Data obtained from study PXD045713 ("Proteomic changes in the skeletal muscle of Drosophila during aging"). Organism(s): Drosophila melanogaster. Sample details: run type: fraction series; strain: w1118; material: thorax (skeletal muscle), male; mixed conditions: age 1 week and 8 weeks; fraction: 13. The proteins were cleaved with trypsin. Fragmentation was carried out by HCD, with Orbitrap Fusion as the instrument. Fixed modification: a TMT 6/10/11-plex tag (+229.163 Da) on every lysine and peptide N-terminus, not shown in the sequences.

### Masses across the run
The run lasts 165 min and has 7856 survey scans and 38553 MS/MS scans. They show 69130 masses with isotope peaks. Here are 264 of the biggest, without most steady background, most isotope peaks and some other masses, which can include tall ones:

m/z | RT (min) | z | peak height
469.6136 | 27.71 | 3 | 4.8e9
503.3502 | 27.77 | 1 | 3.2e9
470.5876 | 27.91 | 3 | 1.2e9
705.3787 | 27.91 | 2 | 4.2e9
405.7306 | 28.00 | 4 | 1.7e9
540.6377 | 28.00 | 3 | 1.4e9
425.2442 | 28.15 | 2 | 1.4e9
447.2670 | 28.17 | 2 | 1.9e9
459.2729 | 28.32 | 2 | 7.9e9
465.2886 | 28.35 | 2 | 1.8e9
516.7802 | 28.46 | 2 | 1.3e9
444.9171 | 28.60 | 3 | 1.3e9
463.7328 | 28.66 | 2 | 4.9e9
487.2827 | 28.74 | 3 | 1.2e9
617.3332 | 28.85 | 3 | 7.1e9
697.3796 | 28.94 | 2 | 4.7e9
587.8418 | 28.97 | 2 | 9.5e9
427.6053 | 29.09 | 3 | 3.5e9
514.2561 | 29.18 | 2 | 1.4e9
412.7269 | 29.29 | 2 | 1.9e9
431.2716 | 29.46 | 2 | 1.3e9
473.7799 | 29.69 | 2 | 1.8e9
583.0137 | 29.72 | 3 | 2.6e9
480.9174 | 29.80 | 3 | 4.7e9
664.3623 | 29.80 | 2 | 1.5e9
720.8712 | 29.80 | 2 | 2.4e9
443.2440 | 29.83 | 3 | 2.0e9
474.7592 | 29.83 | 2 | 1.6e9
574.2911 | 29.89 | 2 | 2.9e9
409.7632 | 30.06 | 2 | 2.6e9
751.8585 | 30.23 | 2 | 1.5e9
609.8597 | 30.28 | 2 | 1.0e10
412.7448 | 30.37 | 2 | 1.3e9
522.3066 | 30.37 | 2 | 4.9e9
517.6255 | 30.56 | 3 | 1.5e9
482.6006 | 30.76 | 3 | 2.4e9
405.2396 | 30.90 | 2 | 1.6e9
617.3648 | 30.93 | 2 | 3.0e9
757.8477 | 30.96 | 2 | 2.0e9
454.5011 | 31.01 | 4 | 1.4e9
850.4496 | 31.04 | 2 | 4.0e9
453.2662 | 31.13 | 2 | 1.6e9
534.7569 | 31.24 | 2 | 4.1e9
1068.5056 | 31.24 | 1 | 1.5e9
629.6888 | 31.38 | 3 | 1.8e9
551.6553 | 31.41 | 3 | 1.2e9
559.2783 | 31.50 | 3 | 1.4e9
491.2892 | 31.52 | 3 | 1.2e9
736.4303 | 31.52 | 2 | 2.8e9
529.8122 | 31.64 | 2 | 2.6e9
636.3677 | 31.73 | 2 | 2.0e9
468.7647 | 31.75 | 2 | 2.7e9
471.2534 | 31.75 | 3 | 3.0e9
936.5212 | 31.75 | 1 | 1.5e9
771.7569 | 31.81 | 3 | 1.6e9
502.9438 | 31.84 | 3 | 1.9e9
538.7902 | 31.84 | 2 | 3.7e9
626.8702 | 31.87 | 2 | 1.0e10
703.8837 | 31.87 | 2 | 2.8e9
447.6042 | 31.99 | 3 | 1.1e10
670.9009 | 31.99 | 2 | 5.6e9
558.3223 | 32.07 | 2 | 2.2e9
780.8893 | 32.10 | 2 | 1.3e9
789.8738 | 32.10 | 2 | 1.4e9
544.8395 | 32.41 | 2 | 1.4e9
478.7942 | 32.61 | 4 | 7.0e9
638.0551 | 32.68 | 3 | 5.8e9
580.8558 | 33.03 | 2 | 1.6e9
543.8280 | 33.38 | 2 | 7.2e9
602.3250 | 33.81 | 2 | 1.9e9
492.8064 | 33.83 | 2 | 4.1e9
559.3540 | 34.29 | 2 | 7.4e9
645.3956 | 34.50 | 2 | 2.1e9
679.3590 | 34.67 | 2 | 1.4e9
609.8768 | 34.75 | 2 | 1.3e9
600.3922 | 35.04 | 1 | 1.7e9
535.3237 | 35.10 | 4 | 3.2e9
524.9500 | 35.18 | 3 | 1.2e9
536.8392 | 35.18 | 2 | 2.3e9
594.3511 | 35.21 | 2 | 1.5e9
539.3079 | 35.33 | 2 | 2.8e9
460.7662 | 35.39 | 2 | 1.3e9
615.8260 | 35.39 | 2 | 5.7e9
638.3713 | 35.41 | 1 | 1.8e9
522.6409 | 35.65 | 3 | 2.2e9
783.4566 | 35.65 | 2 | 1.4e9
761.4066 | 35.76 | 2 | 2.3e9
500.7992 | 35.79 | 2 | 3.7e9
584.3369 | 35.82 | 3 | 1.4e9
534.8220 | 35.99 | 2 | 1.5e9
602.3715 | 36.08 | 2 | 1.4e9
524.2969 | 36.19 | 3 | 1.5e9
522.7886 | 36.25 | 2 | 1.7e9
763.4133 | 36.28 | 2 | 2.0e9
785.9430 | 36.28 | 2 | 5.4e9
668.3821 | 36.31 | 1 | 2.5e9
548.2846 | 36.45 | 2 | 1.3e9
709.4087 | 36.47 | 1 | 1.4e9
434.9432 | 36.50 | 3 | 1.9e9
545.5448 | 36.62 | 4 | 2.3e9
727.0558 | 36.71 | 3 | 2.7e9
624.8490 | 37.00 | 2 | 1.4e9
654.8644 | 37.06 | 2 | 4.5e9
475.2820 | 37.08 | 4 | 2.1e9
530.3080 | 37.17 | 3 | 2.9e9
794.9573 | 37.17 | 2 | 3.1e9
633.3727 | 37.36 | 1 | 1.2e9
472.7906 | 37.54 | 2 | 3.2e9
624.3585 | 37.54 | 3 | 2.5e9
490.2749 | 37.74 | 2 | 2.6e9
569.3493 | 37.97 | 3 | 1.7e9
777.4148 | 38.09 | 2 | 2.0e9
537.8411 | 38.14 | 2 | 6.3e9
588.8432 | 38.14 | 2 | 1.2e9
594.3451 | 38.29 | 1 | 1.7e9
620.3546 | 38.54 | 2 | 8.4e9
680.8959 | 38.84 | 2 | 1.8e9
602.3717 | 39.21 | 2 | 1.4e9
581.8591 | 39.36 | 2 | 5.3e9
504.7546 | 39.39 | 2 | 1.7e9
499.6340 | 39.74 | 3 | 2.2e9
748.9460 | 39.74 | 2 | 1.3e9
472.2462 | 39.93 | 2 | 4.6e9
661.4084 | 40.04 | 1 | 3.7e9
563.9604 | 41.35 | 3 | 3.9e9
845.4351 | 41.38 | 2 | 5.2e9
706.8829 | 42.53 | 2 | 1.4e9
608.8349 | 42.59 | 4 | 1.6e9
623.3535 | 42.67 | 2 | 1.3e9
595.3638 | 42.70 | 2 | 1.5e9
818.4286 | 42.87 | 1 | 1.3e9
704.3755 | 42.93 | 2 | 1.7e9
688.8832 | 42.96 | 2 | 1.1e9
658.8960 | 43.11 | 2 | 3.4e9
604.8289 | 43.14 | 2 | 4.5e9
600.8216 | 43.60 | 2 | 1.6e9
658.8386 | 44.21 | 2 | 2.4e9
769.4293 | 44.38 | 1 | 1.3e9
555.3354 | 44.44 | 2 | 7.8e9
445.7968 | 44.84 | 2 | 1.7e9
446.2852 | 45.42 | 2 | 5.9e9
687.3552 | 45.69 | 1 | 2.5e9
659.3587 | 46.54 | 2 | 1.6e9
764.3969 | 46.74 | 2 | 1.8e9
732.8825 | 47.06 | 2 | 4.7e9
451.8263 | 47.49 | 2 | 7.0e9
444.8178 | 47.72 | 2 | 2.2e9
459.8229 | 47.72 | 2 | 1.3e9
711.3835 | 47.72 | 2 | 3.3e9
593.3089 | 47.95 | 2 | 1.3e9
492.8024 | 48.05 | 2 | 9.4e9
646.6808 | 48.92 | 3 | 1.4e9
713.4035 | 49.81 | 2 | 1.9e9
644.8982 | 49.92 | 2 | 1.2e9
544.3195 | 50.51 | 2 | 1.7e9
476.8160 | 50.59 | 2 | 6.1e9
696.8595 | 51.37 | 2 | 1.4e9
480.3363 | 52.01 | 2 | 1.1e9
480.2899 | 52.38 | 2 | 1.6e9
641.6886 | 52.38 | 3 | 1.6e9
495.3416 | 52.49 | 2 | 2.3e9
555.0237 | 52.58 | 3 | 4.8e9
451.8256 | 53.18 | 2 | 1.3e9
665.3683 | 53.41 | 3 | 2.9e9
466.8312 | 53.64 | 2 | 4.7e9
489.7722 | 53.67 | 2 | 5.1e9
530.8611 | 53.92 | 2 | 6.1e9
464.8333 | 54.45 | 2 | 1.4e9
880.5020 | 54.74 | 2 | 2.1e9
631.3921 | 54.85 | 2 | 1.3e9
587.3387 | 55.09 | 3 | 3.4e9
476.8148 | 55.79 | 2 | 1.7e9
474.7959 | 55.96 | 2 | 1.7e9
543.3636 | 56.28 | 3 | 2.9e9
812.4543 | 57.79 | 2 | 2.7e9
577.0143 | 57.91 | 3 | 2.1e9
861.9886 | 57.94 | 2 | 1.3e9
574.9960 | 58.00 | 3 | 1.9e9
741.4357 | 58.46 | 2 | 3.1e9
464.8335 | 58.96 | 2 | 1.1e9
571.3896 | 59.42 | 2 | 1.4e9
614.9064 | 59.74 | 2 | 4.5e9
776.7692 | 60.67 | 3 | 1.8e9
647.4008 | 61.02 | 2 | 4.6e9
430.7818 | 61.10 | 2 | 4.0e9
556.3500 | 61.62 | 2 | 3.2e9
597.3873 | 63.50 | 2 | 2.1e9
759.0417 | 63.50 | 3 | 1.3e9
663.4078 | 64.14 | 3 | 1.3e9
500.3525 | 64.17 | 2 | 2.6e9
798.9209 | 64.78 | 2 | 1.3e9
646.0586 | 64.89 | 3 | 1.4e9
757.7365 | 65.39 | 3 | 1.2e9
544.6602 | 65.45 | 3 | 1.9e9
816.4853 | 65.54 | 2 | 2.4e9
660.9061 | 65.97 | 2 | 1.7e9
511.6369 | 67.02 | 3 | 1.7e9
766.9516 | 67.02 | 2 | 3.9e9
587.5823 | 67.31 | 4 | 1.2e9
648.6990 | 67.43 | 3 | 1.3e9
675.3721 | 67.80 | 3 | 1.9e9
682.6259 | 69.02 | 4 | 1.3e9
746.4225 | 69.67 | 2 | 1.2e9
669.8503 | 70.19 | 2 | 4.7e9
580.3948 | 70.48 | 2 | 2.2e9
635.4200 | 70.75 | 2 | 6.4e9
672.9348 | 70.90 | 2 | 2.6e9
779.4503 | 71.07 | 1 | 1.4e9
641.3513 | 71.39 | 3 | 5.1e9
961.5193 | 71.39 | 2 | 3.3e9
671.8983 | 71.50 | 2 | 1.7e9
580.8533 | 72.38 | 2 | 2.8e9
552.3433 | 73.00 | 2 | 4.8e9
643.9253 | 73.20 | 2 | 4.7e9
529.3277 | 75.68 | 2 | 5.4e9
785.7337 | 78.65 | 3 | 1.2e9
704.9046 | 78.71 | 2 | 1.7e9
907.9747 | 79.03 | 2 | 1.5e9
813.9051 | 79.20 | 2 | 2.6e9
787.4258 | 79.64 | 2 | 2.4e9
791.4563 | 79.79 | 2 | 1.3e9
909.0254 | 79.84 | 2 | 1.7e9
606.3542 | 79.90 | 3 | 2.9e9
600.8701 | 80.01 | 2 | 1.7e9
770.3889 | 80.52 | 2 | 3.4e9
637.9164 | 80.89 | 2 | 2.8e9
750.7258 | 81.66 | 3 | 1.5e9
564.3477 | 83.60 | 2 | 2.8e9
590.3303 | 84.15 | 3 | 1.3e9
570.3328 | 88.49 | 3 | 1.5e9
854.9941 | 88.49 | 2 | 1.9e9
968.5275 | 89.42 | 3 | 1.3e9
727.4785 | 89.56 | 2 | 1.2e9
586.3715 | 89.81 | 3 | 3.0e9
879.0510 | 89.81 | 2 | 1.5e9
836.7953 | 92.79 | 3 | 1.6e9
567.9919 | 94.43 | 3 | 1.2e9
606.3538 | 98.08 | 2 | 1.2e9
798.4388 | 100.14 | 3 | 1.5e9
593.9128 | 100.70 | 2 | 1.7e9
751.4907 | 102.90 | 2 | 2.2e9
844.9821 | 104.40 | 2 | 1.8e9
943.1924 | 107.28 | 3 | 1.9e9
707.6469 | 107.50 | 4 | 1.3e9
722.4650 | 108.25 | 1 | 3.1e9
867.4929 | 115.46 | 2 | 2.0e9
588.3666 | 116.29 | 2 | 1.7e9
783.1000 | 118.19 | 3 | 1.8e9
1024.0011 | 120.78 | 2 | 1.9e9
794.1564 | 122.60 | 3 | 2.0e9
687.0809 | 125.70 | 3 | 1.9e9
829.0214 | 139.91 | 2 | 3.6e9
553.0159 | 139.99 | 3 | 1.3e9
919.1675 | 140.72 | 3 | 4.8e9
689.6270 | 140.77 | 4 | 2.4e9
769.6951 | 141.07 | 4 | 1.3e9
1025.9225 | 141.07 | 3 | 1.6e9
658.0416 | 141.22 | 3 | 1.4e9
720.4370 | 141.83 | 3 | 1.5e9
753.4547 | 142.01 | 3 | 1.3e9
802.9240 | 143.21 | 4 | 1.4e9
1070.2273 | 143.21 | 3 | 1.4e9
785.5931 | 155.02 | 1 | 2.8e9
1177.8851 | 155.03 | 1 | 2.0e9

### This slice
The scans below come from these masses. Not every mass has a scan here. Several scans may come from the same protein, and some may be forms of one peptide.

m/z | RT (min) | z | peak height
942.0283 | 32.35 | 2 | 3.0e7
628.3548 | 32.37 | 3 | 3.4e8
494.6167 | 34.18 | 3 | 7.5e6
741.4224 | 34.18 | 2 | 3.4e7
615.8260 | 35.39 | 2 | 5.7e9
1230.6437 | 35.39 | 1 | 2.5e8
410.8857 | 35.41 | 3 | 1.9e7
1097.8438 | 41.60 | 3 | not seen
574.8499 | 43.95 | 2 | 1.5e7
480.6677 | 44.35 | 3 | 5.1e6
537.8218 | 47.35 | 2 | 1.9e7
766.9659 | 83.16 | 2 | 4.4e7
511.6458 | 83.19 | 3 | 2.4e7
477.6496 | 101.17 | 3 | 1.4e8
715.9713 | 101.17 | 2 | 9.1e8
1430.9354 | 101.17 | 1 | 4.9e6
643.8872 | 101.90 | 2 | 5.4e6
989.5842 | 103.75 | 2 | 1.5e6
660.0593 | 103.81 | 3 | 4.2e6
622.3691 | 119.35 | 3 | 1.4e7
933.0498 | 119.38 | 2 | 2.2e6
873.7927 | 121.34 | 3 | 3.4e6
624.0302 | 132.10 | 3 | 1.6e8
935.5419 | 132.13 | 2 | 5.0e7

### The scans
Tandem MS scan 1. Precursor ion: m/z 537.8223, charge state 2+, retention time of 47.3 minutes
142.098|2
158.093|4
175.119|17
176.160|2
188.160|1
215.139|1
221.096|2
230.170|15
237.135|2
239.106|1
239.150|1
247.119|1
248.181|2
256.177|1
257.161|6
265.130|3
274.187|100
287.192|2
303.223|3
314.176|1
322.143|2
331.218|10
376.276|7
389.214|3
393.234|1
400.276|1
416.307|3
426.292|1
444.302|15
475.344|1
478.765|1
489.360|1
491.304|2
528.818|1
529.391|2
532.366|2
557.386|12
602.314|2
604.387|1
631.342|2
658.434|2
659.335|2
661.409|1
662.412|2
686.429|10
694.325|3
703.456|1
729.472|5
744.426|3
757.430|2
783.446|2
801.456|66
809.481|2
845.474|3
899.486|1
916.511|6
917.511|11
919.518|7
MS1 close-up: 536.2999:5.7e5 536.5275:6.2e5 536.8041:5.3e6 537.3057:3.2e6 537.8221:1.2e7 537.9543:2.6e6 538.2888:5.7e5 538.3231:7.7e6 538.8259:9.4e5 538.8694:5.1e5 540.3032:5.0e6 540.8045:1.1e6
Peak labels: [(175.119, "y1 +R"), (274.187, "y2 +V"), (389.214, "y3 +D"), (631.342, "y5 +IE"), (744.426, "y6 +L"), (331.218, "b1 +T"), (444.302, "b2 +L"), (557.386, "b3 +I"), (686.429, "b4 +E"), (801.456, "b5 +D"), (158.093, "y1-NH3"), (256.177, "y2-H2O"), (257.161, "y2-NH3"), (426.292, "b2-H2O"), (783.446, "b5-H2O"), (303.223, "a1"), (416.307, "a2"), (529.391, "a3"), (658.434, "a4"), (528.818, "precursor-H2O++"), (230.170, "whole tag")]
Suggested sequence: TLIEDVR 99%

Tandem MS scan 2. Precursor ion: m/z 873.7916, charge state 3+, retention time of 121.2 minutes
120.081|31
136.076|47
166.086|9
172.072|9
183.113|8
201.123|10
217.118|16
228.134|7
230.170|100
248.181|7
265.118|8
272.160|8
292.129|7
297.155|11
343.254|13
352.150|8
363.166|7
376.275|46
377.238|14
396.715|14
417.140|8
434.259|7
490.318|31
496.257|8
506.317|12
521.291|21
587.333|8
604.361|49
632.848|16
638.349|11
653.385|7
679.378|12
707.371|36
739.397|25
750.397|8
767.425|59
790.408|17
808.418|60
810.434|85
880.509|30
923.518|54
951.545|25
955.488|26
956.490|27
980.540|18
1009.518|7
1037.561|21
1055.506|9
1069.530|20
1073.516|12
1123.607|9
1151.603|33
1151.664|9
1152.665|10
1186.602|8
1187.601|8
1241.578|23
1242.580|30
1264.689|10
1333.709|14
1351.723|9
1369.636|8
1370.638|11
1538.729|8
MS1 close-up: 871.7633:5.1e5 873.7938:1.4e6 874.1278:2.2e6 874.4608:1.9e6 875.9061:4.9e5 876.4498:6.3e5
Peak labels: [(376.275, "y1 +K"), (490.318, "y2 +N"), (604.361, "y3 +N"), (767.425, "y4 +Y"), (880.509, "y5 +L"), (951.545, "y6 +A"), (1151.664, "y8 +SL"), (377.238, "b1 +F"), (434.259, "b2 +G"), (521.291, "b3 +S"), (707.371, "b4 +W"), (808.418, "b5 +T"), (955.488, "b6 +F"), (1069.530, "b7 +N"), (1241.578, "b9 +GD"), (1369.636, "b10 +Q"), (587.333, "y3-NH3"), (750.397, "y4-NH3"), (790.408, "b5-H2O"), (679.378, "a4"), (172.072, "int NG"), (183.113, "int SL-H2O"), (201.123, "int SL"), (228.134, "int QV"), (272.160, "int SLA"), (363.166, "int TFN"), (120.081, "imm F"), (136.076, "imm Y"), (230.170, "whole tag"), (956.490, "b6 13C"), (1152.665, "y8 13C"), (1242.580, "b9 13C"), (1370.638, "b10 13C")]
Suggested sequence: FGSWTFNGDQVSLALYNNK 99%

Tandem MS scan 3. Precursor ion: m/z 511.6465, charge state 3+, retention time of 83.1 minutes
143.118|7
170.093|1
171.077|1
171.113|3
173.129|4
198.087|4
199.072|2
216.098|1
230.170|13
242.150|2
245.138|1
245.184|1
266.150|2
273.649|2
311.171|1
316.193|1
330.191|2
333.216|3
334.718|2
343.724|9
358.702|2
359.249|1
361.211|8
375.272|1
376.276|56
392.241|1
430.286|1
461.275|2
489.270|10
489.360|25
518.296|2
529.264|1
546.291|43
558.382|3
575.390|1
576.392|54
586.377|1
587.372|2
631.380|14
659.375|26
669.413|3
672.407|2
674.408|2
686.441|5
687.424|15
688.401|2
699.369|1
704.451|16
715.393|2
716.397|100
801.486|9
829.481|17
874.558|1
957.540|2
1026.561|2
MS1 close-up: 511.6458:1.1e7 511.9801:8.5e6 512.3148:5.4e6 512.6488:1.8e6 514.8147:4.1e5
Peak labels: [(376.276, "y1 +K"), (489.360, "y2 +L"), (245.184, "y2++"), (576.392, "y3 +S"), (704.451, "y4 +Q"), (874.558, "y6 +GL"), (361.211, "b1 +M"), (489.270, "b2 +Q"), (546.291, "b3 +G"), (659.375, "b4 +L"), (716.397, "b5 +G"), (829.481, "b6 +L"), (957.540, "b7 +Q"), (359.249, "y1-NH3"), (558.382, "y3-H2O"), (686.441, "y4-H2O"), (687.424, "y4-NH3"), (343.724, "y4-H2O++"), (529.264, "b3-NH3"), (699.369, "b5-NH3"), (1026.561, "b8-H2O"), (333.216, "a1"), (461.275, "a2"), (518.296, "a3"), (631.380, "a4"), (688.401, "a5"), (801.486, "a6"), (143.118, "int GL-CO"), (171.113, "int GL"), (198.087, "int QS-H2O"), (216.098, "int QS"), (242.150, "int LQ"), (230.170, "whole tag")]
Suggested sequence: MQGLGLQSLK 99%

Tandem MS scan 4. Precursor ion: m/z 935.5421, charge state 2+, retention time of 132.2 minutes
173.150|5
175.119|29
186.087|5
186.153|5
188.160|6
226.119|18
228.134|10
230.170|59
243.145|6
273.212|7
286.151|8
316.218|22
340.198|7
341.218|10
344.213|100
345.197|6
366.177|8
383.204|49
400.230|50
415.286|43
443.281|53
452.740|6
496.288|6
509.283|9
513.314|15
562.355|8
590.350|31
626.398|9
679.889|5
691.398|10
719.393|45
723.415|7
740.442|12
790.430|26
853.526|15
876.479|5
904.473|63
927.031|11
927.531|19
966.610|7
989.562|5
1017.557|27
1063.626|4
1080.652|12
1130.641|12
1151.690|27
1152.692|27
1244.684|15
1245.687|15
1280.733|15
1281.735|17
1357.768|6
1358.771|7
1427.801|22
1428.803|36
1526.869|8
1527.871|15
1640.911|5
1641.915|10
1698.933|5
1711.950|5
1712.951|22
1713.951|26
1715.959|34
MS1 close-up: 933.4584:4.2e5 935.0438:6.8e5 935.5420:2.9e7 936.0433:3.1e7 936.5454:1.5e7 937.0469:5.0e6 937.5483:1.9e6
Peak labels: [(175.119, "y1 +R"), (400.230, "y3 +PQ"), (513.314, "y4 +L"), (626.398, "y5 +L"), (740.442, "y6 +N"), (853.526, "y7 +L"), (966.610, "y8 +I"), (1080.652, "y9 +N"), (1151.690, "y10 +A"), (1280.733, "y11 +E"), (1427.801, "y12 +F"), (1526.869, "y13 +V"), (344.213, "b1 +N"), (443.281, "b2 +V"), (590.350, "b3 +F"), (719.393, "b4 +E"), (790.430, "b5 +A"), (904.473, "b6 +N"), (1017.557, "b7 +I"), (1130.641, "b8 +L"), (1244.684, "b9 +N"), (1357.768, "b10 +L"), (286.151, "y2-NH3"), (383.204, "y3-NH3"), (496.288, "y4-NH3"), (723.415, "y6-NH3"), (1063.626, "y9-NH3"), (316.218, "a1"), (415.286, "a2"), (562.355, "a3"), (691.398, "a4"), (876.479, "a6"), (989.562, "a7"), (927.031, "precursor-NH3++"), (186.087, "int AN"), (226.119, "int PQ"), (228.134, "int NI"), (341.218, "int NIL"), (230.170, "whole tag"), (927.531, "precursor-NH3++ 13C"), (1152.692, "y10 13C"), (1245.687, "b9 13C"), (1281.735, "y11 13C"), (1358.771, "b10 13C"), (1428.803, "y12 13C"), (1527.871, "y13 13C")]
Suggested sequence: NVFEANILNLLPQR 99%

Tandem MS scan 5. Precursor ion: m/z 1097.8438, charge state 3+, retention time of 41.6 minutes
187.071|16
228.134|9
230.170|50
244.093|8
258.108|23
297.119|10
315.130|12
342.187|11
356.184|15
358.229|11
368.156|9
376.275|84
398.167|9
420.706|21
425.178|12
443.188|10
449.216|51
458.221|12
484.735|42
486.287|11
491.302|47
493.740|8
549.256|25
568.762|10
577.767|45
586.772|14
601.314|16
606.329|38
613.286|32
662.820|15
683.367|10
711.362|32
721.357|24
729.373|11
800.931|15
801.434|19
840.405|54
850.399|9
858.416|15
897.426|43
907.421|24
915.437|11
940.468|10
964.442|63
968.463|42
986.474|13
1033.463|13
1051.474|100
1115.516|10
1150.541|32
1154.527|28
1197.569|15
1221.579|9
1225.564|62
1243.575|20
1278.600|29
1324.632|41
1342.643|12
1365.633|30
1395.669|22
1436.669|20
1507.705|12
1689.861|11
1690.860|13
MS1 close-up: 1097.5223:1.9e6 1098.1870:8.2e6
Peak labels: [(376.275, "y1 +K"), (491.302, "y2 +D"), (606.329, "y3 +D"), (721.357, "y4 +D"), (850.399, "y5 +E"), (907.421, "y6 +G"), (964.442, "y7 +G"), (1051.474, "y8 +S"), (1150.541, "y9 +V"), (1221.579, "y10 +A"), (1278.600, "y11 +G"), (1365.633, "y12 +S"), (1436.669, "y13 +A"), (1507.705, "y14 +A"), (358.229, "b2 +GA"), (486.287, "b4 +GA"), (601.314, "b5 +D"), (729.373, "b7 +GA"), (858.416, "b8 +E"), (915.437, "b9 +G"), (986.474, "b10 +A"), (1115.516, "b11 +E"), (1243.575, "b13 +GA"), (1342.643, "b14 +V"), (1033.463, "y8-H2O"), (711.362, "b7-H2O"), (840.405, "b8-H2O"), (897.426, "b9-H2O"), (968.463, "b10-H2O"), (1154.527, "b12-H2O"), (1225.564, "b13-H2O"), (1324.632, "b14-H2O"), (1395.669, "b15-H2O"), (187.071, "int AD"), (228.134, "int GAV"), (244.093, "int GAD"), (258.108, "int GAE"), (315.130, "int AGAD"), (230.170, "whole tag")]
Suggested sequence: GAGADGAEGAEGAVAGEGGAAASGAVSGGEDDDK 99%

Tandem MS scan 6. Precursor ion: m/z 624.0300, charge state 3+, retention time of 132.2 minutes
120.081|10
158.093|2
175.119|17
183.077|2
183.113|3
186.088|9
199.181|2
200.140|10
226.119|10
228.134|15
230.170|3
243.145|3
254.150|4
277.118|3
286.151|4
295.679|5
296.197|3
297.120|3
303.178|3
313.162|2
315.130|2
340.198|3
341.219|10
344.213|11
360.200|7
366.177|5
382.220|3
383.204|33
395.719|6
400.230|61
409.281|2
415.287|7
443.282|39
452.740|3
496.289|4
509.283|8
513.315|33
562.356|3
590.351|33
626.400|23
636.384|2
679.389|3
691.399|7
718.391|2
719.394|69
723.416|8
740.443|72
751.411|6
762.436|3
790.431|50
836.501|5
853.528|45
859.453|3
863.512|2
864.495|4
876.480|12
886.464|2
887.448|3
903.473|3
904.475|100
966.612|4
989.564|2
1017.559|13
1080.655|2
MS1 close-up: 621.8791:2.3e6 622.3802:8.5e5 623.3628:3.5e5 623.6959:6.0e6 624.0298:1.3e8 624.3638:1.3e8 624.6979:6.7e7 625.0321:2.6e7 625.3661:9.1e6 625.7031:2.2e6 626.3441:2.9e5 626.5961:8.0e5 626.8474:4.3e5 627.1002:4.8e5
Same neutral mass as scan 4, in a different charge state and at about the same time. Shared peaks include that scan's y1, y3, y4, y5, y6, y7, y8 and y9.
Peak labels: [(175.119, "y1 +R"), (303.178, "y2 +Q"), (400.230, "y3 +P"), (513.315, "y4 +L"), (626.400, "y5 +L"), (740.443, "y6 +N"), (853.528, "y7 +L"), (966.612, "y8 +I"), (1080.655, "y9 +N"), (344.213, "b1 +N"), (443.282, "b2 +V"), (590.351, "b3 +F"), (719.394, "b4 +E"), (790.431, "b5 +A"), (904.475, "b6 +N"), (1017.559, "b7 +I"), (158.093, "y1-NH3"), (286.151, "y2-NH3"), (382.220, "y3-H2O"), (383.204, "y3-NH3"), (496.289, "y4-NH3"), (723.416, "y6-NH3"), (836.501, "y7-NH3"), (886.464, "b6-H2O"), (887.448, "b6-NH3"), (415.287, "a2"), (562.356, "a3"), (691.399, "a4"), (762.436, "a5"), (876.480, "a6"), (989.564, "a7"), (186.088, "int AN"), (200.140, "int NI-CO"), (226.119, "int PQ"), (228.134, "int NI"), (277.118, "int FE"), (297.120, "int EAN-H2O"), (315.130, "int EAN"), (341.219, "int NIL"), (120.081, "imm F"), (230.170, "whole tag")]
Suggested sequence: NVFEANILNLLPQR 99%

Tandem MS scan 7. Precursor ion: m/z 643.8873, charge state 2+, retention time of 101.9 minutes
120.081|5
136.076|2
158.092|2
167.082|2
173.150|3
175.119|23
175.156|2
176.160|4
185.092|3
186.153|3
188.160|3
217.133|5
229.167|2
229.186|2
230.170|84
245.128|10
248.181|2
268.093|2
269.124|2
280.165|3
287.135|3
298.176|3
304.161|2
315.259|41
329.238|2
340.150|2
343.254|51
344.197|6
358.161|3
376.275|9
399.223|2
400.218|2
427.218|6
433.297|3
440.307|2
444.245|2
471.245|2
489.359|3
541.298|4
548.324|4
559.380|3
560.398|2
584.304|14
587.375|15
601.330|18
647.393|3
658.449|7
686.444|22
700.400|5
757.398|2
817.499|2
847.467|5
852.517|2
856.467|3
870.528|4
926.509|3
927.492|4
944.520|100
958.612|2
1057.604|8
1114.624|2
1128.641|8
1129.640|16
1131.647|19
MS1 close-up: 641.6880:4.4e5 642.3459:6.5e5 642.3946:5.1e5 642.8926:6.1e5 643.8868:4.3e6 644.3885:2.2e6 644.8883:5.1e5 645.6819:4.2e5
Peak labels: [(175.119, "y1 +R"), (304.161, "y2 +E"), (601.330, "y5 +PSL"), (700.400, "y6 +V"), (847.467, "y7 +F"), (944.520, "y8 +P"), (343.254, "b1 +L"), (440.307, "b2 +P"), (587.375, "b3 +F"), (686.444, "b4 +V"), (870.528, "b6 +PS"), (158.092, "y1-NH3"), (287.135, "y2-NH3"), (400.218, "y3-NH3"), (584.304, "y5-NH3"), (926.509, "y8-H2O"), (927.492, "y8-NH3"), (852.517, "b6-H2O"), (315.259, "a1"), (559.380, "a3"), (658.449, "a4"), (167.082, "int PS-H2O"), (185.092, "int PS"), (217.133, "int PF-CO"), (245.128, "int PF"), (280.165, "int PSL-H2O"), (298.176, "int PSL"), (344.197, "int PFV"), (427.218, "int PSLE"), (120.081, "imm F"), (230.170, "whole tag")]
Suggested sequence: LPFVPSLER 99%

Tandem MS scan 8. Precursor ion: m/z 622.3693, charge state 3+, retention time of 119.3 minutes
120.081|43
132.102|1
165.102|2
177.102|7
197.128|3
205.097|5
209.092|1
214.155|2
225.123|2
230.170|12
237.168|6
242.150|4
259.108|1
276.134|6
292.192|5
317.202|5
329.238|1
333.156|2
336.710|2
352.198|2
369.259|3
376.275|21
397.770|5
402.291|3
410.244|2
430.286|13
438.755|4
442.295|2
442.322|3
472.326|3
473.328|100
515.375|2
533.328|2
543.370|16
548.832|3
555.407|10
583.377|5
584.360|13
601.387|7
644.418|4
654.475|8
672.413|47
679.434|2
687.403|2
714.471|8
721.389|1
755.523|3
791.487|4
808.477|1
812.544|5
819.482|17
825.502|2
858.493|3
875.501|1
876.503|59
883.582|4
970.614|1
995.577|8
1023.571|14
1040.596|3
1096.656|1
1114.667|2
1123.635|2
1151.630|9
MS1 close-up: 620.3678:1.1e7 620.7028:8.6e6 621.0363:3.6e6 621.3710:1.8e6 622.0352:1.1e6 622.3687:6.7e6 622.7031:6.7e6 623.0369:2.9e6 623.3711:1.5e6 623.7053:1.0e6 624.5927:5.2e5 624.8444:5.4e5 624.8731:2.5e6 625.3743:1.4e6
Peak labels: [(376.275, "y1 +K"), (473.328, "y2 +P"), (237.168, "y2++"), (601.387, "y3 +Q"), (714.471, "y4 +L"), (317.202, "b1 +S"), (430.286, "b2 +I"), (543.370, "b3 +I"), (672.413, "b4 +E"), (819.482, "b5 +F"), (876.503, "b6 +G"), (1023.571, "b7 +F"), (1151.630, "b8 +Q"), (583.377, "y3-H2O"), (584.360, "y3-NH3"), (825.502, "y5-NH3"), (858.493, "b6-H2O"), (402.291, "a2"), (515.375, "a3"), (644.418, "a4"), (791.487, "a5"), (995.577, "a7"), (1123.635, "a8"), (177.102, "int FG-CO"), (205.097, "int FG"), (214.155, "int QL-CO"), (242.150, "int QL"), (276.134, "int FQ"), (333.156, "int GFQ"), (120.081, "imm F"), (230.170, "whole tag")]
Suggested sequence: SIIEFGFQLQPK 99%

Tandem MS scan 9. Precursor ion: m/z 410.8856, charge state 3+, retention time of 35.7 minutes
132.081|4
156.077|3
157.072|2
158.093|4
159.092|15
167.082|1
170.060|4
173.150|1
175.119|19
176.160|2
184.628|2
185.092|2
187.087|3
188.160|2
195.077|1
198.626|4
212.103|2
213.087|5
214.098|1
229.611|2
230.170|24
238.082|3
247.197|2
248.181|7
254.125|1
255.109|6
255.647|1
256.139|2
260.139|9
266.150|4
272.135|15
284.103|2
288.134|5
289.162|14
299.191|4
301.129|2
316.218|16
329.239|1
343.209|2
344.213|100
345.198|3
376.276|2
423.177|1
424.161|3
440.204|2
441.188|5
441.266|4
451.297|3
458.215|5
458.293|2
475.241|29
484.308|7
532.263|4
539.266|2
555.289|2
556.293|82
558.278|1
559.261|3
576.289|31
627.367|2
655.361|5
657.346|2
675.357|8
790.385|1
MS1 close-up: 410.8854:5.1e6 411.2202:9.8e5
Peak labels: [(175.119, "y1 +R"), (289.162, "y2 +N"), (475.241, "y3 +W"), (576.289, "y4 +T"), (675.357, "y5 +V"), (790.385, "y6 +D"), (344.213, "b1 +N"), (441.266, "b2 +P"), (556.293, "b3 +D"), (655.361, "b4 +V"), (158.093, "y1-NH3"), (272.135, "y2-NH3"), (458.215, "y3-NH3"), (229.611, "y3-NH3++"), (558.278, "y4-H2O"), (559.261, "y4-NH3"), (657.346, "y5-H2O"), (539.266, "b3-NH3"), (316.218, "a1"), (627.367, "a4"), (185.092, "int PD-CO"), (213.087, "int PD"), (260.139, "int TW-CO"), (288.134, "int TW"), (301.129, "int WN"), (159.092, "imm W"), (230.170, "whole tag")]
Suggested sequence: NPDVTWNR 99%

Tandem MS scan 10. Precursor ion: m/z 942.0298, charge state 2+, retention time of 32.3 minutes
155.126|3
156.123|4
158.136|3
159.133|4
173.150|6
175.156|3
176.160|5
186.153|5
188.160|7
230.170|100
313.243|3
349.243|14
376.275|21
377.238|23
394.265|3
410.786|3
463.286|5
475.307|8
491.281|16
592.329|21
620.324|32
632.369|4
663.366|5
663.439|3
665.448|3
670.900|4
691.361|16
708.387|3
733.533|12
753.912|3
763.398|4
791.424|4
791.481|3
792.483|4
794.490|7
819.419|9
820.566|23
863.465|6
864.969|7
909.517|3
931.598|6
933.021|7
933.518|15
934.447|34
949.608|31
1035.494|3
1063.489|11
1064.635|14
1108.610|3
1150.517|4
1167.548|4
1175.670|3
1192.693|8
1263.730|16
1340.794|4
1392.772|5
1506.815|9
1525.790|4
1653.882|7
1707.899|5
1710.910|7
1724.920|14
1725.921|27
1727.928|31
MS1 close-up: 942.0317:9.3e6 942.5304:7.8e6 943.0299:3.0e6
Peak labels: [(376.275, "y1 +K"), (733.533, "y2 +K"), (820.566, "y3 +S"), (949.608, "y4 +E"), (1064.635, "y5 +D"), (1192.693, "y6 +Q"), (1263.730, "y7 +A"), (632.369, "y7++"), (1392.772, "y8 +E"), (1506.815, "y9 +N"), (753.912, "y9++"), (377.238, "b1 +F"), (491.281, "b2 +N"), (620.324, "b3 +E"), (691.361, "b4 +A"), (819.419, "b5 +Q"), (934.447, "b6 +D"), (1063.489, "b7 +E"), (1150.517, "b8 +S"), (931.598, "y4-H2O"), (1175.670, "y6-NH3"), (349.243, "a1"), (463.286, "a2"), (592.329, "a3"), (663.366, "a4"), (791.424, "a5"), (1035.494, "a7"), (933.021, "precursor-H2O++"), (933.518, "precursor-NH3++"), (230.170, "whole tag")]
Suggested sequence: FNEAQDESKK 99%

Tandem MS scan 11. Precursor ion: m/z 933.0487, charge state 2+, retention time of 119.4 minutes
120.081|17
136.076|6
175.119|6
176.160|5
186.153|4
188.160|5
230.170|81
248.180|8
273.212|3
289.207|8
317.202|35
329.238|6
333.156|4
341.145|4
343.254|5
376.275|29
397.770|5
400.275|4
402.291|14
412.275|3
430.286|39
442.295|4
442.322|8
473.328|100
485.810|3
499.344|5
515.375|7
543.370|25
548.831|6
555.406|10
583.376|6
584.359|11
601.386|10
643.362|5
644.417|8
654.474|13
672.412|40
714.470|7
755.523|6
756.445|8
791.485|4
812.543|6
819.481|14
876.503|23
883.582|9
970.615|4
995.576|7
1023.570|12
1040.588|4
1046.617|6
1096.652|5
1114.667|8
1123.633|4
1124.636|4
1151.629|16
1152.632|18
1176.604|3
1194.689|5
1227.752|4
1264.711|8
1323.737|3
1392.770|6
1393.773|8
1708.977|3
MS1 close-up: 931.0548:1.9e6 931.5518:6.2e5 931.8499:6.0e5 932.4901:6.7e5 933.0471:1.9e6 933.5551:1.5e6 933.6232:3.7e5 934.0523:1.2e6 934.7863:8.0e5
The same neutral mass as scan 8, at another charge and at about the same time. Recurring here: that scan's b5, b6, b7, b8, y1, y2, y3 and y4.
Peak labels: [(376.275, "y1 +K"), (473.328, "y2 +P"), (601.386, "y3 +Q"), (714.470, "y4 +L"), (1046.617, "y7 +GFQ"), (317.202, "b1 +S"), (430.286, "b2 +I"), (543.370, "b3 +I"), (672.412, "b4 +E"), (819.481, "b5 +F"), (876.503, "b6 +G"), (1023.570, "b7 +F"), (1151.629, "b8 +Q"), (1264.711, "b9 +L"), (1392.770, "b10 +Q"), (583.376, "y3-H2O"), (584.359, "y3-NH3"), (412.275, "b2-H2O"), (289.207, "a1"), (402.291, "a2"), (515.375, "a3"), (644.417, "a4"), (791.485, "a5"), (995.576, "a7"), (1123.633, "a8"), (333.156, "int GFQ"), (120.081, "imm F"), (230.170, "whole tag"), (1124.636, "a8 13C"), (1152.632, "b8 13C"), (1393.773, "b10 13C")]
Suggested sequence: SIIEFGFQLQPK 99%

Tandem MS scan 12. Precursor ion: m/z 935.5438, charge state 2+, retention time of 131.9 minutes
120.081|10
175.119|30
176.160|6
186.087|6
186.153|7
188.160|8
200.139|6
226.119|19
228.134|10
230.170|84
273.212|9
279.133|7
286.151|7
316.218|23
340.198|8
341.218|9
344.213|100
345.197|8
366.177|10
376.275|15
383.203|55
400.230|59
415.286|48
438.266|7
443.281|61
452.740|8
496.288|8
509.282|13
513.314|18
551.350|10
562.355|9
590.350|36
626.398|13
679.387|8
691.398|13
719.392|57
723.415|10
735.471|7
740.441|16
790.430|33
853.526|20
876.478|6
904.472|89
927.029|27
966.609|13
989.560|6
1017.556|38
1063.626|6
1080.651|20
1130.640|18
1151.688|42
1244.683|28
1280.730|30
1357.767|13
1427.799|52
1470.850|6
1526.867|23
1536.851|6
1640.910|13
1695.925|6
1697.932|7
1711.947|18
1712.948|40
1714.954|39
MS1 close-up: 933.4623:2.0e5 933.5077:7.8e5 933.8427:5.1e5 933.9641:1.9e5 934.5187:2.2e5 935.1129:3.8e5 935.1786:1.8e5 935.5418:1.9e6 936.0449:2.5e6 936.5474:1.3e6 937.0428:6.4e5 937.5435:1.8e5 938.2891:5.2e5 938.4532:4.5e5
Same precursor as scan 4 and at about the same time. Shared peaks include that scan's y6, y7, y8, y9, y10, y11, y12 and y13.
Peak labels: [(175.119, "y1 +R"), (400.230, "y3 +PQ"), (513.314, "y4 +L"), (626.398, "y5 +L"), (740.441, "y6 +N"), (853.526, "y7 +L"), (966.609, "y8 +I"), (1080.651, "y9 +N"), (1151.688, "y10 +A"), (1280.730, "y11 +E"), (1427.799, "y12 +F"), (1526.867, "y13 +V"), (344.213, "b1 +N"), (443.281, "b2 +V"), (590.350, "b3 +F"), (719.392, "b4 +E"), (790.430, "b5 +A"), (904.472, "b6 +N"), (1017.556, "b7 +I"), (1130.640, "b8 +L"), (1244.683, "b9 +N"), (1357.767, "b10 +L"), (1470.850, "b11 +L"), (286.151, "y2-NH3"), (383.203, "y3-NH3"), (496.288, "y4-NH3"), (723.415, "y6-NH3"), (1063.626, "y9-NH3"), (316.218, "a1"), (415.286, "a2"), (562.355, "a3"), (691.398, "a4"), (876.478, "a6"), (989.560, "a7"), (927.029, "precursor-NH3++"), (186.087, "int AN"), (200.139, "int NI-CO"), (226.119, "int PQ"), (228.134, "int NI"), (341.218, "int NIL"), (120.081, "imm F"), (230.170, "whole tag")]
Suggested sequence: NVFEANILNLLPQR 99%

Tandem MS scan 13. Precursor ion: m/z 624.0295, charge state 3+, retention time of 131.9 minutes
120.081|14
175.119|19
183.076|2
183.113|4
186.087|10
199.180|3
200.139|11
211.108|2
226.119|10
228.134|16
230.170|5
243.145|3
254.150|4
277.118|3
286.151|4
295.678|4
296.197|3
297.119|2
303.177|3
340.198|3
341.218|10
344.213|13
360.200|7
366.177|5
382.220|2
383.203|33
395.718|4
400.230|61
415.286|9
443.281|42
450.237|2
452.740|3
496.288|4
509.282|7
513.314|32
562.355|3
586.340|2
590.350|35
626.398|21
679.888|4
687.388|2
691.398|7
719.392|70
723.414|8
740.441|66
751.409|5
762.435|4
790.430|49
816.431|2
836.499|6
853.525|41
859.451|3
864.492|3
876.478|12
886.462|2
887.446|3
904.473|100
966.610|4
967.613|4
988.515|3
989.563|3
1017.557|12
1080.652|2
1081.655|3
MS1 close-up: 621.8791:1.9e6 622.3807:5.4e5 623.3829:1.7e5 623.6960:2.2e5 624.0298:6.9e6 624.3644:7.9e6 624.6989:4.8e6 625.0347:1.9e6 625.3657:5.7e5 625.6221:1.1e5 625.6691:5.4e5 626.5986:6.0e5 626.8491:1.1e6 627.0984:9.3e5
The same precursor as scan 6 and at about the same time. Recurring here: that scan's y2, y3, y4, y5, y6, y7, y8 and y9.
Peak labels: [(175.119, "y1 +R"), (303.177, "y2 +Q"), (400.230, "y3 +P"), (513.314, "y4 +L"), (626.398, "y5 +L"), (740.441, "y6 +N"), (853.525, "y7 +L"), (966.610, "y8 +I"), (1080.652, "y9 +N"), (344.213, "b1 +N"), (443.281, "b2 +V"), (590.350, "b3 +F"), (719.392, "b4 +E"), (790.430, "b5 +A"), (904.473, "b6 +N"), (1017.557, "b7 +I"), (286.151, "y2-NH3"), (382.220, "y3-H2O"), (383.203, "y3-NH3"), (496.288, "y4-NH3"), (723.414, "y6-NH3"), (836.499, "y7-NH3"), (886.462, "b6-H2O"), (887.446, "b6-NH3"), (415.286, "a2"), (562.355, "a3"), (691.398, "a4"), (762.435, "a5"), (876.478, "a6"), (989.563, "a7"), (186.087, "int AN"), (200.139, "int NI-CO"), (226.119, "int PQ"), (228.134, "int NI"), (277.118, "int FE"), (341.218, "int NIL"), (120.081, "imm F"), (230.170, "whole tag"), (967.613, "y8 13C"), (1081.655, "y9 13C")]
Suggested sequence: NVFEANILNLLPQR 99%

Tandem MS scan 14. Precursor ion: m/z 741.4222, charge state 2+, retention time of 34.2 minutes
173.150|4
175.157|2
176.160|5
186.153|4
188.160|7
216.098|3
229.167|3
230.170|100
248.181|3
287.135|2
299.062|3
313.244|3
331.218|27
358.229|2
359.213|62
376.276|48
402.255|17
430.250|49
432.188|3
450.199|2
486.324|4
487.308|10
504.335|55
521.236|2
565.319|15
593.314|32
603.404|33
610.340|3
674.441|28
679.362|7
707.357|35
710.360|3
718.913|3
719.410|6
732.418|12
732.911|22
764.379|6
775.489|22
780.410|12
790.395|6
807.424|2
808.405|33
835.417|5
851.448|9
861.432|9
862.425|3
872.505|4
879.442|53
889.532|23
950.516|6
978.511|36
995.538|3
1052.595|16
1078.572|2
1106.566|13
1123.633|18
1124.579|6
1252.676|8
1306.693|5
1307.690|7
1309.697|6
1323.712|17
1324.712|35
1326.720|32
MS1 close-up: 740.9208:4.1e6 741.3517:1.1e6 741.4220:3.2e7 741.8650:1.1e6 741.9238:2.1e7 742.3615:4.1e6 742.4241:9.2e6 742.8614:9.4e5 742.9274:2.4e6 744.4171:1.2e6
Peak labels: [(376.276, "y1 +K"), (504.335, "y2 +Q"), (603.404, "y3 +V"), (674.441, "y4 +A"), (775.489, "y5 +T"), (889.532, "y6 +N"), (1052.595, "y7 +Y"), (1123.633, "y8 +A"), (359.213, "b1 +E"), (430.250, "b2 +A"), (593.314, "b3 +Y"), (707.357, "b4 +N"), (808.405, "b5 +T"), (879.442, "b6 +A"), (978.511, "b7 +V"), (1106.566, "b8 +Q"), (486.324, "y2-H2O"), (487.308, "y2-NH3"), (872.505, "y6-NH3"), (790.395, "b5-H2O"), (861.432, "b6-H2O"), (331.218, "a1"), (402.255, "a2"), (565.319, "a3"), (679.362, "a4"), (780.410, "a5"), (851.448, "a6"), (950.516, "a7"), (1078.572, "a8"), (732.418, "precursor-H2O++"), (732.911, "precursor-NH3++"), (216.098, "int NT"), (287.135, "int NTA"), (450.199, "int AYNT"), (230.170, "whole tag")]
Suggested sequence: EAYNTAVQK 99%

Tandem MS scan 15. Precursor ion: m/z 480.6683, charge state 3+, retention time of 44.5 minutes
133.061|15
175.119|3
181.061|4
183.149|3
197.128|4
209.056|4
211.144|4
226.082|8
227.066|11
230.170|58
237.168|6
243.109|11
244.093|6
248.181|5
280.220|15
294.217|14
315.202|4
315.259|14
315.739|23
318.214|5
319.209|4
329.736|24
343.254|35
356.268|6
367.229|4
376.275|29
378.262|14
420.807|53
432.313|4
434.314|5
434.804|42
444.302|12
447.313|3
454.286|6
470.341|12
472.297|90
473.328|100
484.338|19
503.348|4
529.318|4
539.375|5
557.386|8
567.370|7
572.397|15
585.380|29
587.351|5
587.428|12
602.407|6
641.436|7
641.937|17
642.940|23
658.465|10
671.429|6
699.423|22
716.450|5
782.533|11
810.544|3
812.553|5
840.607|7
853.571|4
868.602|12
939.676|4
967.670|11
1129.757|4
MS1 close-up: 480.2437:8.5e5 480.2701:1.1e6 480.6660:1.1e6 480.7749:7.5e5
Peak labels: [(376.275, "y1 +K"), (473.328, "y2 +P"), (237.168, "y2++"), (572.397, "y3 +V"), (782.533, "y5 +PL"), (853.571, "y6 +A"), (587.428, "b1 +K"), (294.217, "b1++"), (658.465, "b2 +A"), (329.736, "b2++"), (378.262, "b3++ +P"), (868.602, "b4 +L"), (434.804, "b4++"), (967.670, "b5 +V"), (484.338, "b5++"), (641.436, "b2-NH3"), (840.607, "a4"), (939.676, "a5"), (230.170, "whole tag")]
Suggested sequence: KAPLVPK 70%; alternatively anything else 30%

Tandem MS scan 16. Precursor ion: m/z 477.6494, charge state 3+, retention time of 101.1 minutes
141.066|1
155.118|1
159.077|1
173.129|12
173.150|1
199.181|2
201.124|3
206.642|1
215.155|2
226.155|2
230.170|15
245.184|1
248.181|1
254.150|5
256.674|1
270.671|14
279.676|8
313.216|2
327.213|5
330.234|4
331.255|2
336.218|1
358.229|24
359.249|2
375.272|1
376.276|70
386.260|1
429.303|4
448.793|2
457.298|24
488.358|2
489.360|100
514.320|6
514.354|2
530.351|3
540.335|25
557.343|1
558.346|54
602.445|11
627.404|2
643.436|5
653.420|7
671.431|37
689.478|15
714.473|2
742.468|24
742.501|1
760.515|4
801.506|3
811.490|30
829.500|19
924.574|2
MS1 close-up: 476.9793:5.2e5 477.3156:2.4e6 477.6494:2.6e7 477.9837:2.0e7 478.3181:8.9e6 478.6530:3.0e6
Peak labels: [(376.276, "y1 +K"), (489.360, "y2 +I"), (245.184, "y2++"), (602.445, "y3 +L"), (457.298, "b3 +GIG"), (558.346, "b4 +T"), (829.500, "b7 +AVT"), (359.249, "y1-NH3"), (540.335, "b4-H2O"), (811.490, "b7-H2O"), (924.574, "b8-H2O"), (429.303, "a3"), (530.351, "a4"), (801.506, "a7"), (141.066, "int GT-H2O"), (159.077, "int GT"), (173.129, "int VT-CO"), (201.124, "int VT"), (230.170, "whole tag")]
Suggested sequence: GIGTAVTLIK 98%

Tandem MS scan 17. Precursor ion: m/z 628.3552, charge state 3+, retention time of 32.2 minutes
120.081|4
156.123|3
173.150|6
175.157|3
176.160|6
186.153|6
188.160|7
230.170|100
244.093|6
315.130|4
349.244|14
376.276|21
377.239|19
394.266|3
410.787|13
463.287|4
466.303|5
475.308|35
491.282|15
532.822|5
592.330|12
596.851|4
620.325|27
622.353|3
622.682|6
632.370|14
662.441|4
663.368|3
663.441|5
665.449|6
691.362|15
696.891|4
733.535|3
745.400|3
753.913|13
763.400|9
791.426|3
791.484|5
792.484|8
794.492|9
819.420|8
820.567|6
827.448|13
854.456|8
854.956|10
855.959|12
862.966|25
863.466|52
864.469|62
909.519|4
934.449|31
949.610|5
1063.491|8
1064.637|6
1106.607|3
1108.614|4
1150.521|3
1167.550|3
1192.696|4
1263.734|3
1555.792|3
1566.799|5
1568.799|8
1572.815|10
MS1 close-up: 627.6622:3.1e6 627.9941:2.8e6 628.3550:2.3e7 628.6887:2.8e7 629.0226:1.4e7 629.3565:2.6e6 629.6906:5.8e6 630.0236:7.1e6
Same neutral mass as scan 10, at another charge and at about the same time. Shared peaks include that scan's y2, y3, y4, y5, y6, y7, y7++ and y9++.
Peak labels: [(376.276, "y1 +K"), (733.535, "y2 +K"), (820.567, "y3 +S"), (410.787, "y3++"), (949.610, "y4 +E"), (475.308, "y4++"), (1064.637, "y5 +D"), (532.822, "y5++"), (1192.696, "y6 +Q"), (596.851, "y6++"), (1263.734, "y7 +A"), (632.370, "y7++"), (696.891, "y8++ +E"), (753.913, "y9++ +N"), (377.239, "b1 +F"), (491.282, "b2 +N"), (620.325, "b3 +E"), (691.362, "b4 +A"), (819.420, "b5 +Q"), (934.449, "b6 +D"), (1063.491, "b7 +E"), (1150.521, "b8 +S"), (466.303, "y4-H2O++"), (349.244, "a1"), (463.287, "a2"), (592.330, "a3"), (663.368, "a4"), (791.426, "a5"), (622.353, "precursor-H2O+++"), (622.682, "precursor-NH3+++"), (244.093, "int NE"), (315.130, "int NEA"), (120.081, "imm F"), (230.170, "whole tag")]
Suggested sequence: FNEAQDESKK 99%

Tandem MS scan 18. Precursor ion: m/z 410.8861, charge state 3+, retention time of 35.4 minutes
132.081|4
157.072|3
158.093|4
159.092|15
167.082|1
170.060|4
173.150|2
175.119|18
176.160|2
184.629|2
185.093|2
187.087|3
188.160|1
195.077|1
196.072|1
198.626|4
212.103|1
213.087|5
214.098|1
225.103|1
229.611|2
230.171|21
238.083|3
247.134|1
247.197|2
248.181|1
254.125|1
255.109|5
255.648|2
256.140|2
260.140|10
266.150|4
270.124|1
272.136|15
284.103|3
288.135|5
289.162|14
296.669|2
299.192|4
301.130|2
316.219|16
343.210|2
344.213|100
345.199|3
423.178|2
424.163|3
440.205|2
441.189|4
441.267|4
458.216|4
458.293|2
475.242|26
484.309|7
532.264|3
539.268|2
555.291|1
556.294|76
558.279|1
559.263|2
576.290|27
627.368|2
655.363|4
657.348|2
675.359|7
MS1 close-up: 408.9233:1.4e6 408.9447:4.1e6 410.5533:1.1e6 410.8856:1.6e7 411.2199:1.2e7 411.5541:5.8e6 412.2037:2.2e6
Same precursor as scan 9 and at about the same time. The peaks in common include scan 9's b2, b3, b4, y1, y2, y3, y4 and y5.
Peak labels: [(175.119, "y1 +R"), (289.162, "y2 +N"), (475.242, "y3 +W"), (576.290, "y4 +T"), (675.359, "y5 +V"), (344.213, "b1 +N"), (441.267, "b2 +P"), (556.294, "b3 +D"), (655.363, "b4 +V"), (158.093, "y1-NH3"), (272.136, "y2-NH3"), (458.216, "y3-NH3"), (229.611, "y3-NH3++"), (558.279, "y4-H2O"), (559.263, "y4-NH3"), (657.348, "y5-H2O"), (539.268, "b3-NH3"), (316.219, "a1"), (627.368, "a4"), (185.093, "int PD-CO"), (213.087, "int PD"), (260.140, "int TW-CO"), (270.124, "int TW-H2O"), (288.135, "int TW"), (301.130, "int WN"), (159.092, "imm W"), (230.171, "whole tag")]
Suggested sequence: NPDVTWNR 99%

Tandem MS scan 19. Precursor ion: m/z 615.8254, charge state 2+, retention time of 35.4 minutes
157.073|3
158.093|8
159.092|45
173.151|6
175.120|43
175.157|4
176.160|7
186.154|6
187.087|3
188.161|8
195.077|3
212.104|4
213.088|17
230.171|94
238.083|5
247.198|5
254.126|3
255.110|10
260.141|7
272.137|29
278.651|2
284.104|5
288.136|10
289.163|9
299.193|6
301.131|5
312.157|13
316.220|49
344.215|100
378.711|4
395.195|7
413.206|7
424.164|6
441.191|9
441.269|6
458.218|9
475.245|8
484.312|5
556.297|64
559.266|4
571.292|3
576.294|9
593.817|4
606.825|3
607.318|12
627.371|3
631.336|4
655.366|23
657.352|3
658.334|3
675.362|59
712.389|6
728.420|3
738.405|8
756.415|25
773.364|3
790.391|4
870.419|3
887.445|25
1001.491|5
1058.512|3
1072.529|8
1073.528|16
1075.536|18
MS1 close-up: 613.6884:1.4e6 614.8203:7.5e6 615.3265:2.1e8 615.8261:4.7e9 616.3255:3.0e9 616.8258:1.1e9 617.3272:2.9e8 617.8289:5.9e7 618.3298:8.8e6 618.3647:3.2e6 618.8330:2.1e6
The same neutral mass as scan 18, in a different charge state and at about the same time. Recurring here: scan 18's b2, b3, b4, y1, y2, y3, y4 and y5.
Peak labels: [(175.120, "y1 +R"), (289.163, "y2 +N"), (475.245, "y3 +W"), (576.294, "y4 +T"), (675.362, "y5 +V"), (790.391, "y6 +D"), (887.445, "y7 +P"), (344.215, "b1 +N"), (441.269, "b2 +P"), (556.297, "b3 +D"), (655.366, "b4 +V"), (756.415, "b5 +T"), (158.093, "y1-NH3"), (272.137, "y2-NH3"), (458.218, "y3-NH3"), (559.266, "y4-NH3"), (657.352, "y5-H2O"), (658.334, "y5-NH3"), (773.364, "y6-NH3"), (870.419, "y7-NH3"), (738.405, "b5-H2O"), (316.220, "a1"), (627.371, "a4"), (728.420, "a5"), (606.825, "precursor-H2O++"), (607.318, "precursor-NH3++"), (213.088, "int PD"), (260.141, "int TW-CO"), (288.136, "int TW"), (301.131, "int WN"), (312.157, "int PDV"), (413.206, "int PDVT"), (159.092, "imm W"), (230.171, "whole tag")]
Suggested sequence: NPDVTWNR 99%

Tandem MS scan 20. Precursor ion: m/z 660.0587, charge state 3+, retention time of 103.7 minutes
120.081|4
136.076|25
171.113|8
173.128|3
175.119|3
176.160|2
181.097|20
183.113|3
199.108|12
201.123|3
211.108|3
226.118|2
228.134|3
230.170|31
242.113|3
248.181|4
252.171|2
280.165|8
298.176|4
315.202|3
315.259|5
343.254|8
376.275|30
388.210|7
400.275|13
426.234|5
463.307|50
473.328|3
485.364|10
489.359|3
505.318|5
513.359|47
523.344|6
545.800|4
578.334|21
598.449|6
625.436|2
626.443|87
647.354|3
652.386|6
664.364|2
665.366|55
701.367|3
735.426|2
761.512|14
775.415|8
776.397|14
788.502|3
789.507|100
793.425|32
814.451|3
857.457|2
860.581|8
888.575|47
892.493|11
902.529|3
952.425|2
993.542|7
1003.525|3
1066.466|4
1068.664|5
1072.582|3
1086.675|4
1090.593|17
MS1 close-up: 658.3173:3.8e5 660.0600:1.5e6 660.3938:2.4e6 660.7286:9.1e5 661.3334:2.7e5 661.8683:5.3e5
Peak labels: [(376.275, "y1 +K"), (463.307, "y2 +S"), (578.334, "y3 +D"), (665.366, "y4 +S"), (793.425, "y5 +Q"), (892.493, "y6 +V"), (993.542, "y7 +T"), (1090.593, "y8 +P"), (545.800, "y8++"), (343.254, "b1 +I"), (400.275, "b2 +G"), (513.359, "b3 +I"), (626.443, "b4 +I"), (789.507, "b5 +Y"), (888.575, "b6 +V"), (1086.675, "b8 +PT"), (647.354, "y4-H2O"), (775.415, "y5-H2O"), (776.397, "y5-NH3"), (388.210, "y5-H2O++"), (1072.582, "y8-H2O"), (1068.664, "b8-H2O"), (315.259, "a1"), (485.364, "a3"), (598.449, "a4"), (761.512, "a5"), (860.581, "a6"), (171.113, "int GI"), (173.128, "int TV-CO"), (181.097, "int PT-H2O"), (183.113, "int TV-H2O"), (199.108, "int PT"), (201.123, "int TV"), (228.134, "int VQ"), (280.165, "int VPT-H2O"), (298.176, "int VPT"), (426.234, "int PTVQ"), (136.076, "imm Y"), (230.170, "whole tag")]
Suggested sequence: IGIIYVPTVQSDSK 99%

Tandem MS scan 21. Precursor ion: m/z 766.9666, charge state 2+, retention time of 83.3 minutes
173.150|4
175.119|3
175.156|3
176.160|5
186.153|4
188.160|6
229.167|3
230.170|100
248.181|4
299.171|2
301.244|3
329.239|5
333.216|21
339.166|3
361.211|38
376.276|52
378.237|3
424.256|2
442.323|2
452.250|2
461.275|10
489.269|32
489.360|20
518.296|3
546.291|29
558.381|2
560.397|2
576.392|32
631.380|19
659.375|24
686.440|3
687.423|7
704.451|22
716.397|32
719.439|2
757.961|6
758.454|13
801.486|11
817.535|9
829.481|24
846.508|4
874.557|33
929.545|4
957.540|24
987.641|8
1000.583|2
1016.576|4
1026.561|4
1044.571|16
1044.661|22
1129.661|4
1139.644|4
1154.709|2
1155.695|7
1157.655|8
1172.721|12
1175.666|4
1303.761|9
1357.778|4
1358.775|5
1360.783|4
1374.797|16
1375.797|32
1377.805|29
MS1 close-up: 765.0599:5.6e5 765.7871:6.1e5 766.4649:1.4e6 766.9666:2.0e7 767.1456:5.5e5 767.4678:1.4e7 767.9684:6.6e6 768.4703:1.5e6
The same neutral mass as scan 3, in a different charge state and at about the same time. Recurring here: that scan's b5, b6, b7, y1, y2, y3, y4 and y6.
Peak labels: [(376.276, "y1 +K"), (489.360, "y2 +L"), (576.392, "y3 +S"), (704.451, "y4 +Q"), (817.535, "y5 +L"), (874.557, "y6 +G"), (987.641, "y7 +L"), (1044.661, "y8 +G"), (1172.721, "y9 +Q"), (361.211, "b1 +M"), (489.269, "b2 +Q"), (546.291, "b3 +G"), (659.375, "b4 +L"), (716.397, "b5 +G"), (829.481, "b6 +L"), (957.540, "b7 +Q"), (1044.571, "b8 +S"), (1157.655, "b9 +L"), (558.381, "y3-H2O"), (686.440, "y4-H2O"), (687.423, "y4-NH3"), (1154.709, "y9-H2O"), (1155.695, "y9-NH3"), (1026.561, "b8-H2O"), (1139.644, "b9-H2O"), (333.216, "a1"), (461.275, "a2"), (518.296, "a3"), (631.380, "a4"), (801.486, "a6"), (929.545, "a7"), (1016.576, "a8"), (1129.661, "a9"), (757.961, "precursor-H2O++"), (758.454, "precursor-NH3++"), (299.171, "int QGL"), (230.170, "whole tag")]
Suggested sequence: MQGLGLQSLK 99%

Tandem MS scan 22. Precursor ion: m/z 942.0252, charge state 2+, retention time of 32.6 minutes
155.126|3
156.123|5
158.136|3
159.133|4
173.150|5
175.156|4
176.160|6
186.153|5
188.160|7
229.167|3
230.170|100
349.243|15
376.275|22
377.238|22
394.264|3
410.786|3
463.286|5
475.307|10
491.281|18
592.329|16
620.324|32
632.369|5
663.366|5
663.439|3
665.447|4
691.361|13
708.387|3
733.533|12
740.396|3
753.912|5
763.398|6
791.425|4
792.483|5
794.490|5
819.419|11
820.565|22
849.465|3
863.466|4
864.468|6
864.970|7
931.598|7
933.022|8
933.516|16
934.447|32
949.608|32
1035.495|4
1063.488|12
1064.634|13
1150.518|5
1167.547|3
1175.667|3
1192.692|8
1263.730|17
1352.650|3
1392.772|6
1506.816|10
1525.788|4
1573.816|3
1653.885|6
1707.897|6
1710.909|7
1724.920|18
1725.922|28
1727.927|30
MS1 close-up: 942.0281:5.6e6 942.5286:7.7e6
The same neutral mass as scan 17, in a different charge state and at about the same time. The peaks in common include scan 17's y2, y3, y4, y5, y6, y7, y7++ and y9++.
Peak labels: [(376.275, "y1 +K"), (733.533, "y2 +K"), (820.565, "y3 +S"), (949.608, "y4 +E"), (1064.634, "y5 +D"), (1192.692, "y6 +Q"), (1263.730, "y7 +A"), (632.369, "y7++"), (1392.772, "y8 +E"), (1506.816, "y9 +N"), (753.912, "y9++"), (377.238, "b1 +F"), (491.281, "b2 +N"), (620.324, "b3 +E"), (691.361, "b4 +A"), (819.419, "b5 +Q"), (934.447, "b6 +D"), (1063.488, "b7 +E"), (1150.518, "b8 +S"), (931.598, "y4-H2O"), (1175.667, "y6-NH3"), (349.243, "a1"), (463.286, "a2"), (592.329, "a3"), (663.366, "a4"), (791.425, "a5"), (1035.495, "a7"), (933.022, "precursor-H2O++"), (933.516, "precursor-NH3++"), (230.170, "whole tag")]
Suggested sequence: FNEAQDESKK 99%

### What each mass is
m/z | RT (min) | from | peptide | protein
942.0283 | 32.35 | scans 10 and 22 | FNEAQDESKK | blw
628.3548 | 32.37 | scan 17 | FNEAQDESKK | blw
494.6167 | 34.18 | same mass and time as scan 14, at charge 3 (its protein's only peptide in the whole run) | EAYNTAVQK | Hem (rests on one peptide)
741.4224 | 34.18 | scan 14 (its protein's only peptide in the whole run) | EAYNTAVQK | Hem (rests on one peptide)
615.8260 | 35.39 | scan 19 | NPDVTWNR | ND-MLRQ
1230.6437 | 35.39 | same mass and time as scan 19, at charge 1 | NPDVTWNR | ND-MLRQ
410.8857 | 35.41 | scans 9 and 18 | NPDVTWNR | ND-MLRQ
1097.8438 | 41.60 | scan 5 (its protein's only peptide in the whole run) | GAGADGAEGAEGAVAGEGGAAASGAVSGGEDDDK | Sap47 (rests on one peptide)
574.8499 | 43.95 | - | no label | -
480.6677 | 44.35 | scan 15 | KAPLVPK (uncertain) | -
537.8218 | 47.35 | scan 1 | TLIEDVR | msps
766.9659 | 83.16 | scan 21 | MQGLGLQSLK | ND-MLRQ
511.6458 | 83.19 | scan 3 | MQGLGLQSLK | ND-MLRQ
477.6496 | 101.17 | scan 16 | GIGTAVTLIK | Uncharacterized protein, isoform C (Q8IMW9)
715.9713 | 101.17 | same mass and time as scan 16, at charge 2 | GIGTAVTLIK | Uncharacterized protein, isoform C (Q8IMW9)
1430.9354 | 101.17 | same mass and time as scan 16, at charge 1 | GIGTAVTLIK | Uncharacterized protein, isoform C (Q8IMW9)
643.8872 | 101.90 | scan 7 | LPFVPSLER | Uncharacterized protein, isoform C (Q8IMW9)
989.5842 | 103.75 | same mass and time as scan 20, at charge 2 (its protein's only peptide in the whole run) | IGIIYVPTVQSDSK | Neuralized-like protein 2 (Q9W112) (rests on one peptide)
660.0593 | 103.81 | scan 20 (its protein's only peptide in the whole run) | IGIIYVPTVQSDSK | Neuralized-like protein 2 (Q9W112) (rests on one peptide)
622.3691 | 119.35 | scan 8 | SIIEFGFQLQPK | msps
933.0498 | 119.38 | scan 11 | SIIEFGFQLQPK | msps
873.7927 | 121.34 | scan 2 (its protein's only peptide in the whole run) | FGSWTFNGDQVSLALYNNK | nAChRbeta1 (rests on one peptide)
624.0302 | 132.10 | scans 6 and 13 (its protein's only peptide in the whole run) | NVFEANILNLLPQR | HL01515p (Q9VM11) (rests on one peptide)
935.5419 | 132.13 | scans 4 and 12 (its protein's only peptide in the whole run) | NVFEANILNLLPQR | HL01515p (Q9VM11) (rests on one peptide)

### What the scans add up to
- Scans 1, 8 and 11: 2 peptides of Protein mini spindles (msps, Q9VEZ3). These scans cover residues 737-755 of its 2042 residues.
- Scans 3, 9, 18, 19 and 21: 2 peptides of GEO09626p1 (ND-MLRQ, Q8SYJ2). These scans cover residues 1-10 and 40-47 of its 83 residues.
- Scans 7 and 16: 2 peptides of Uncharacterized protein, isoform C (Dmel\CG6454, Q8IMW9). These scans cover residues 245-254 and 571-579 of its 1569 residues.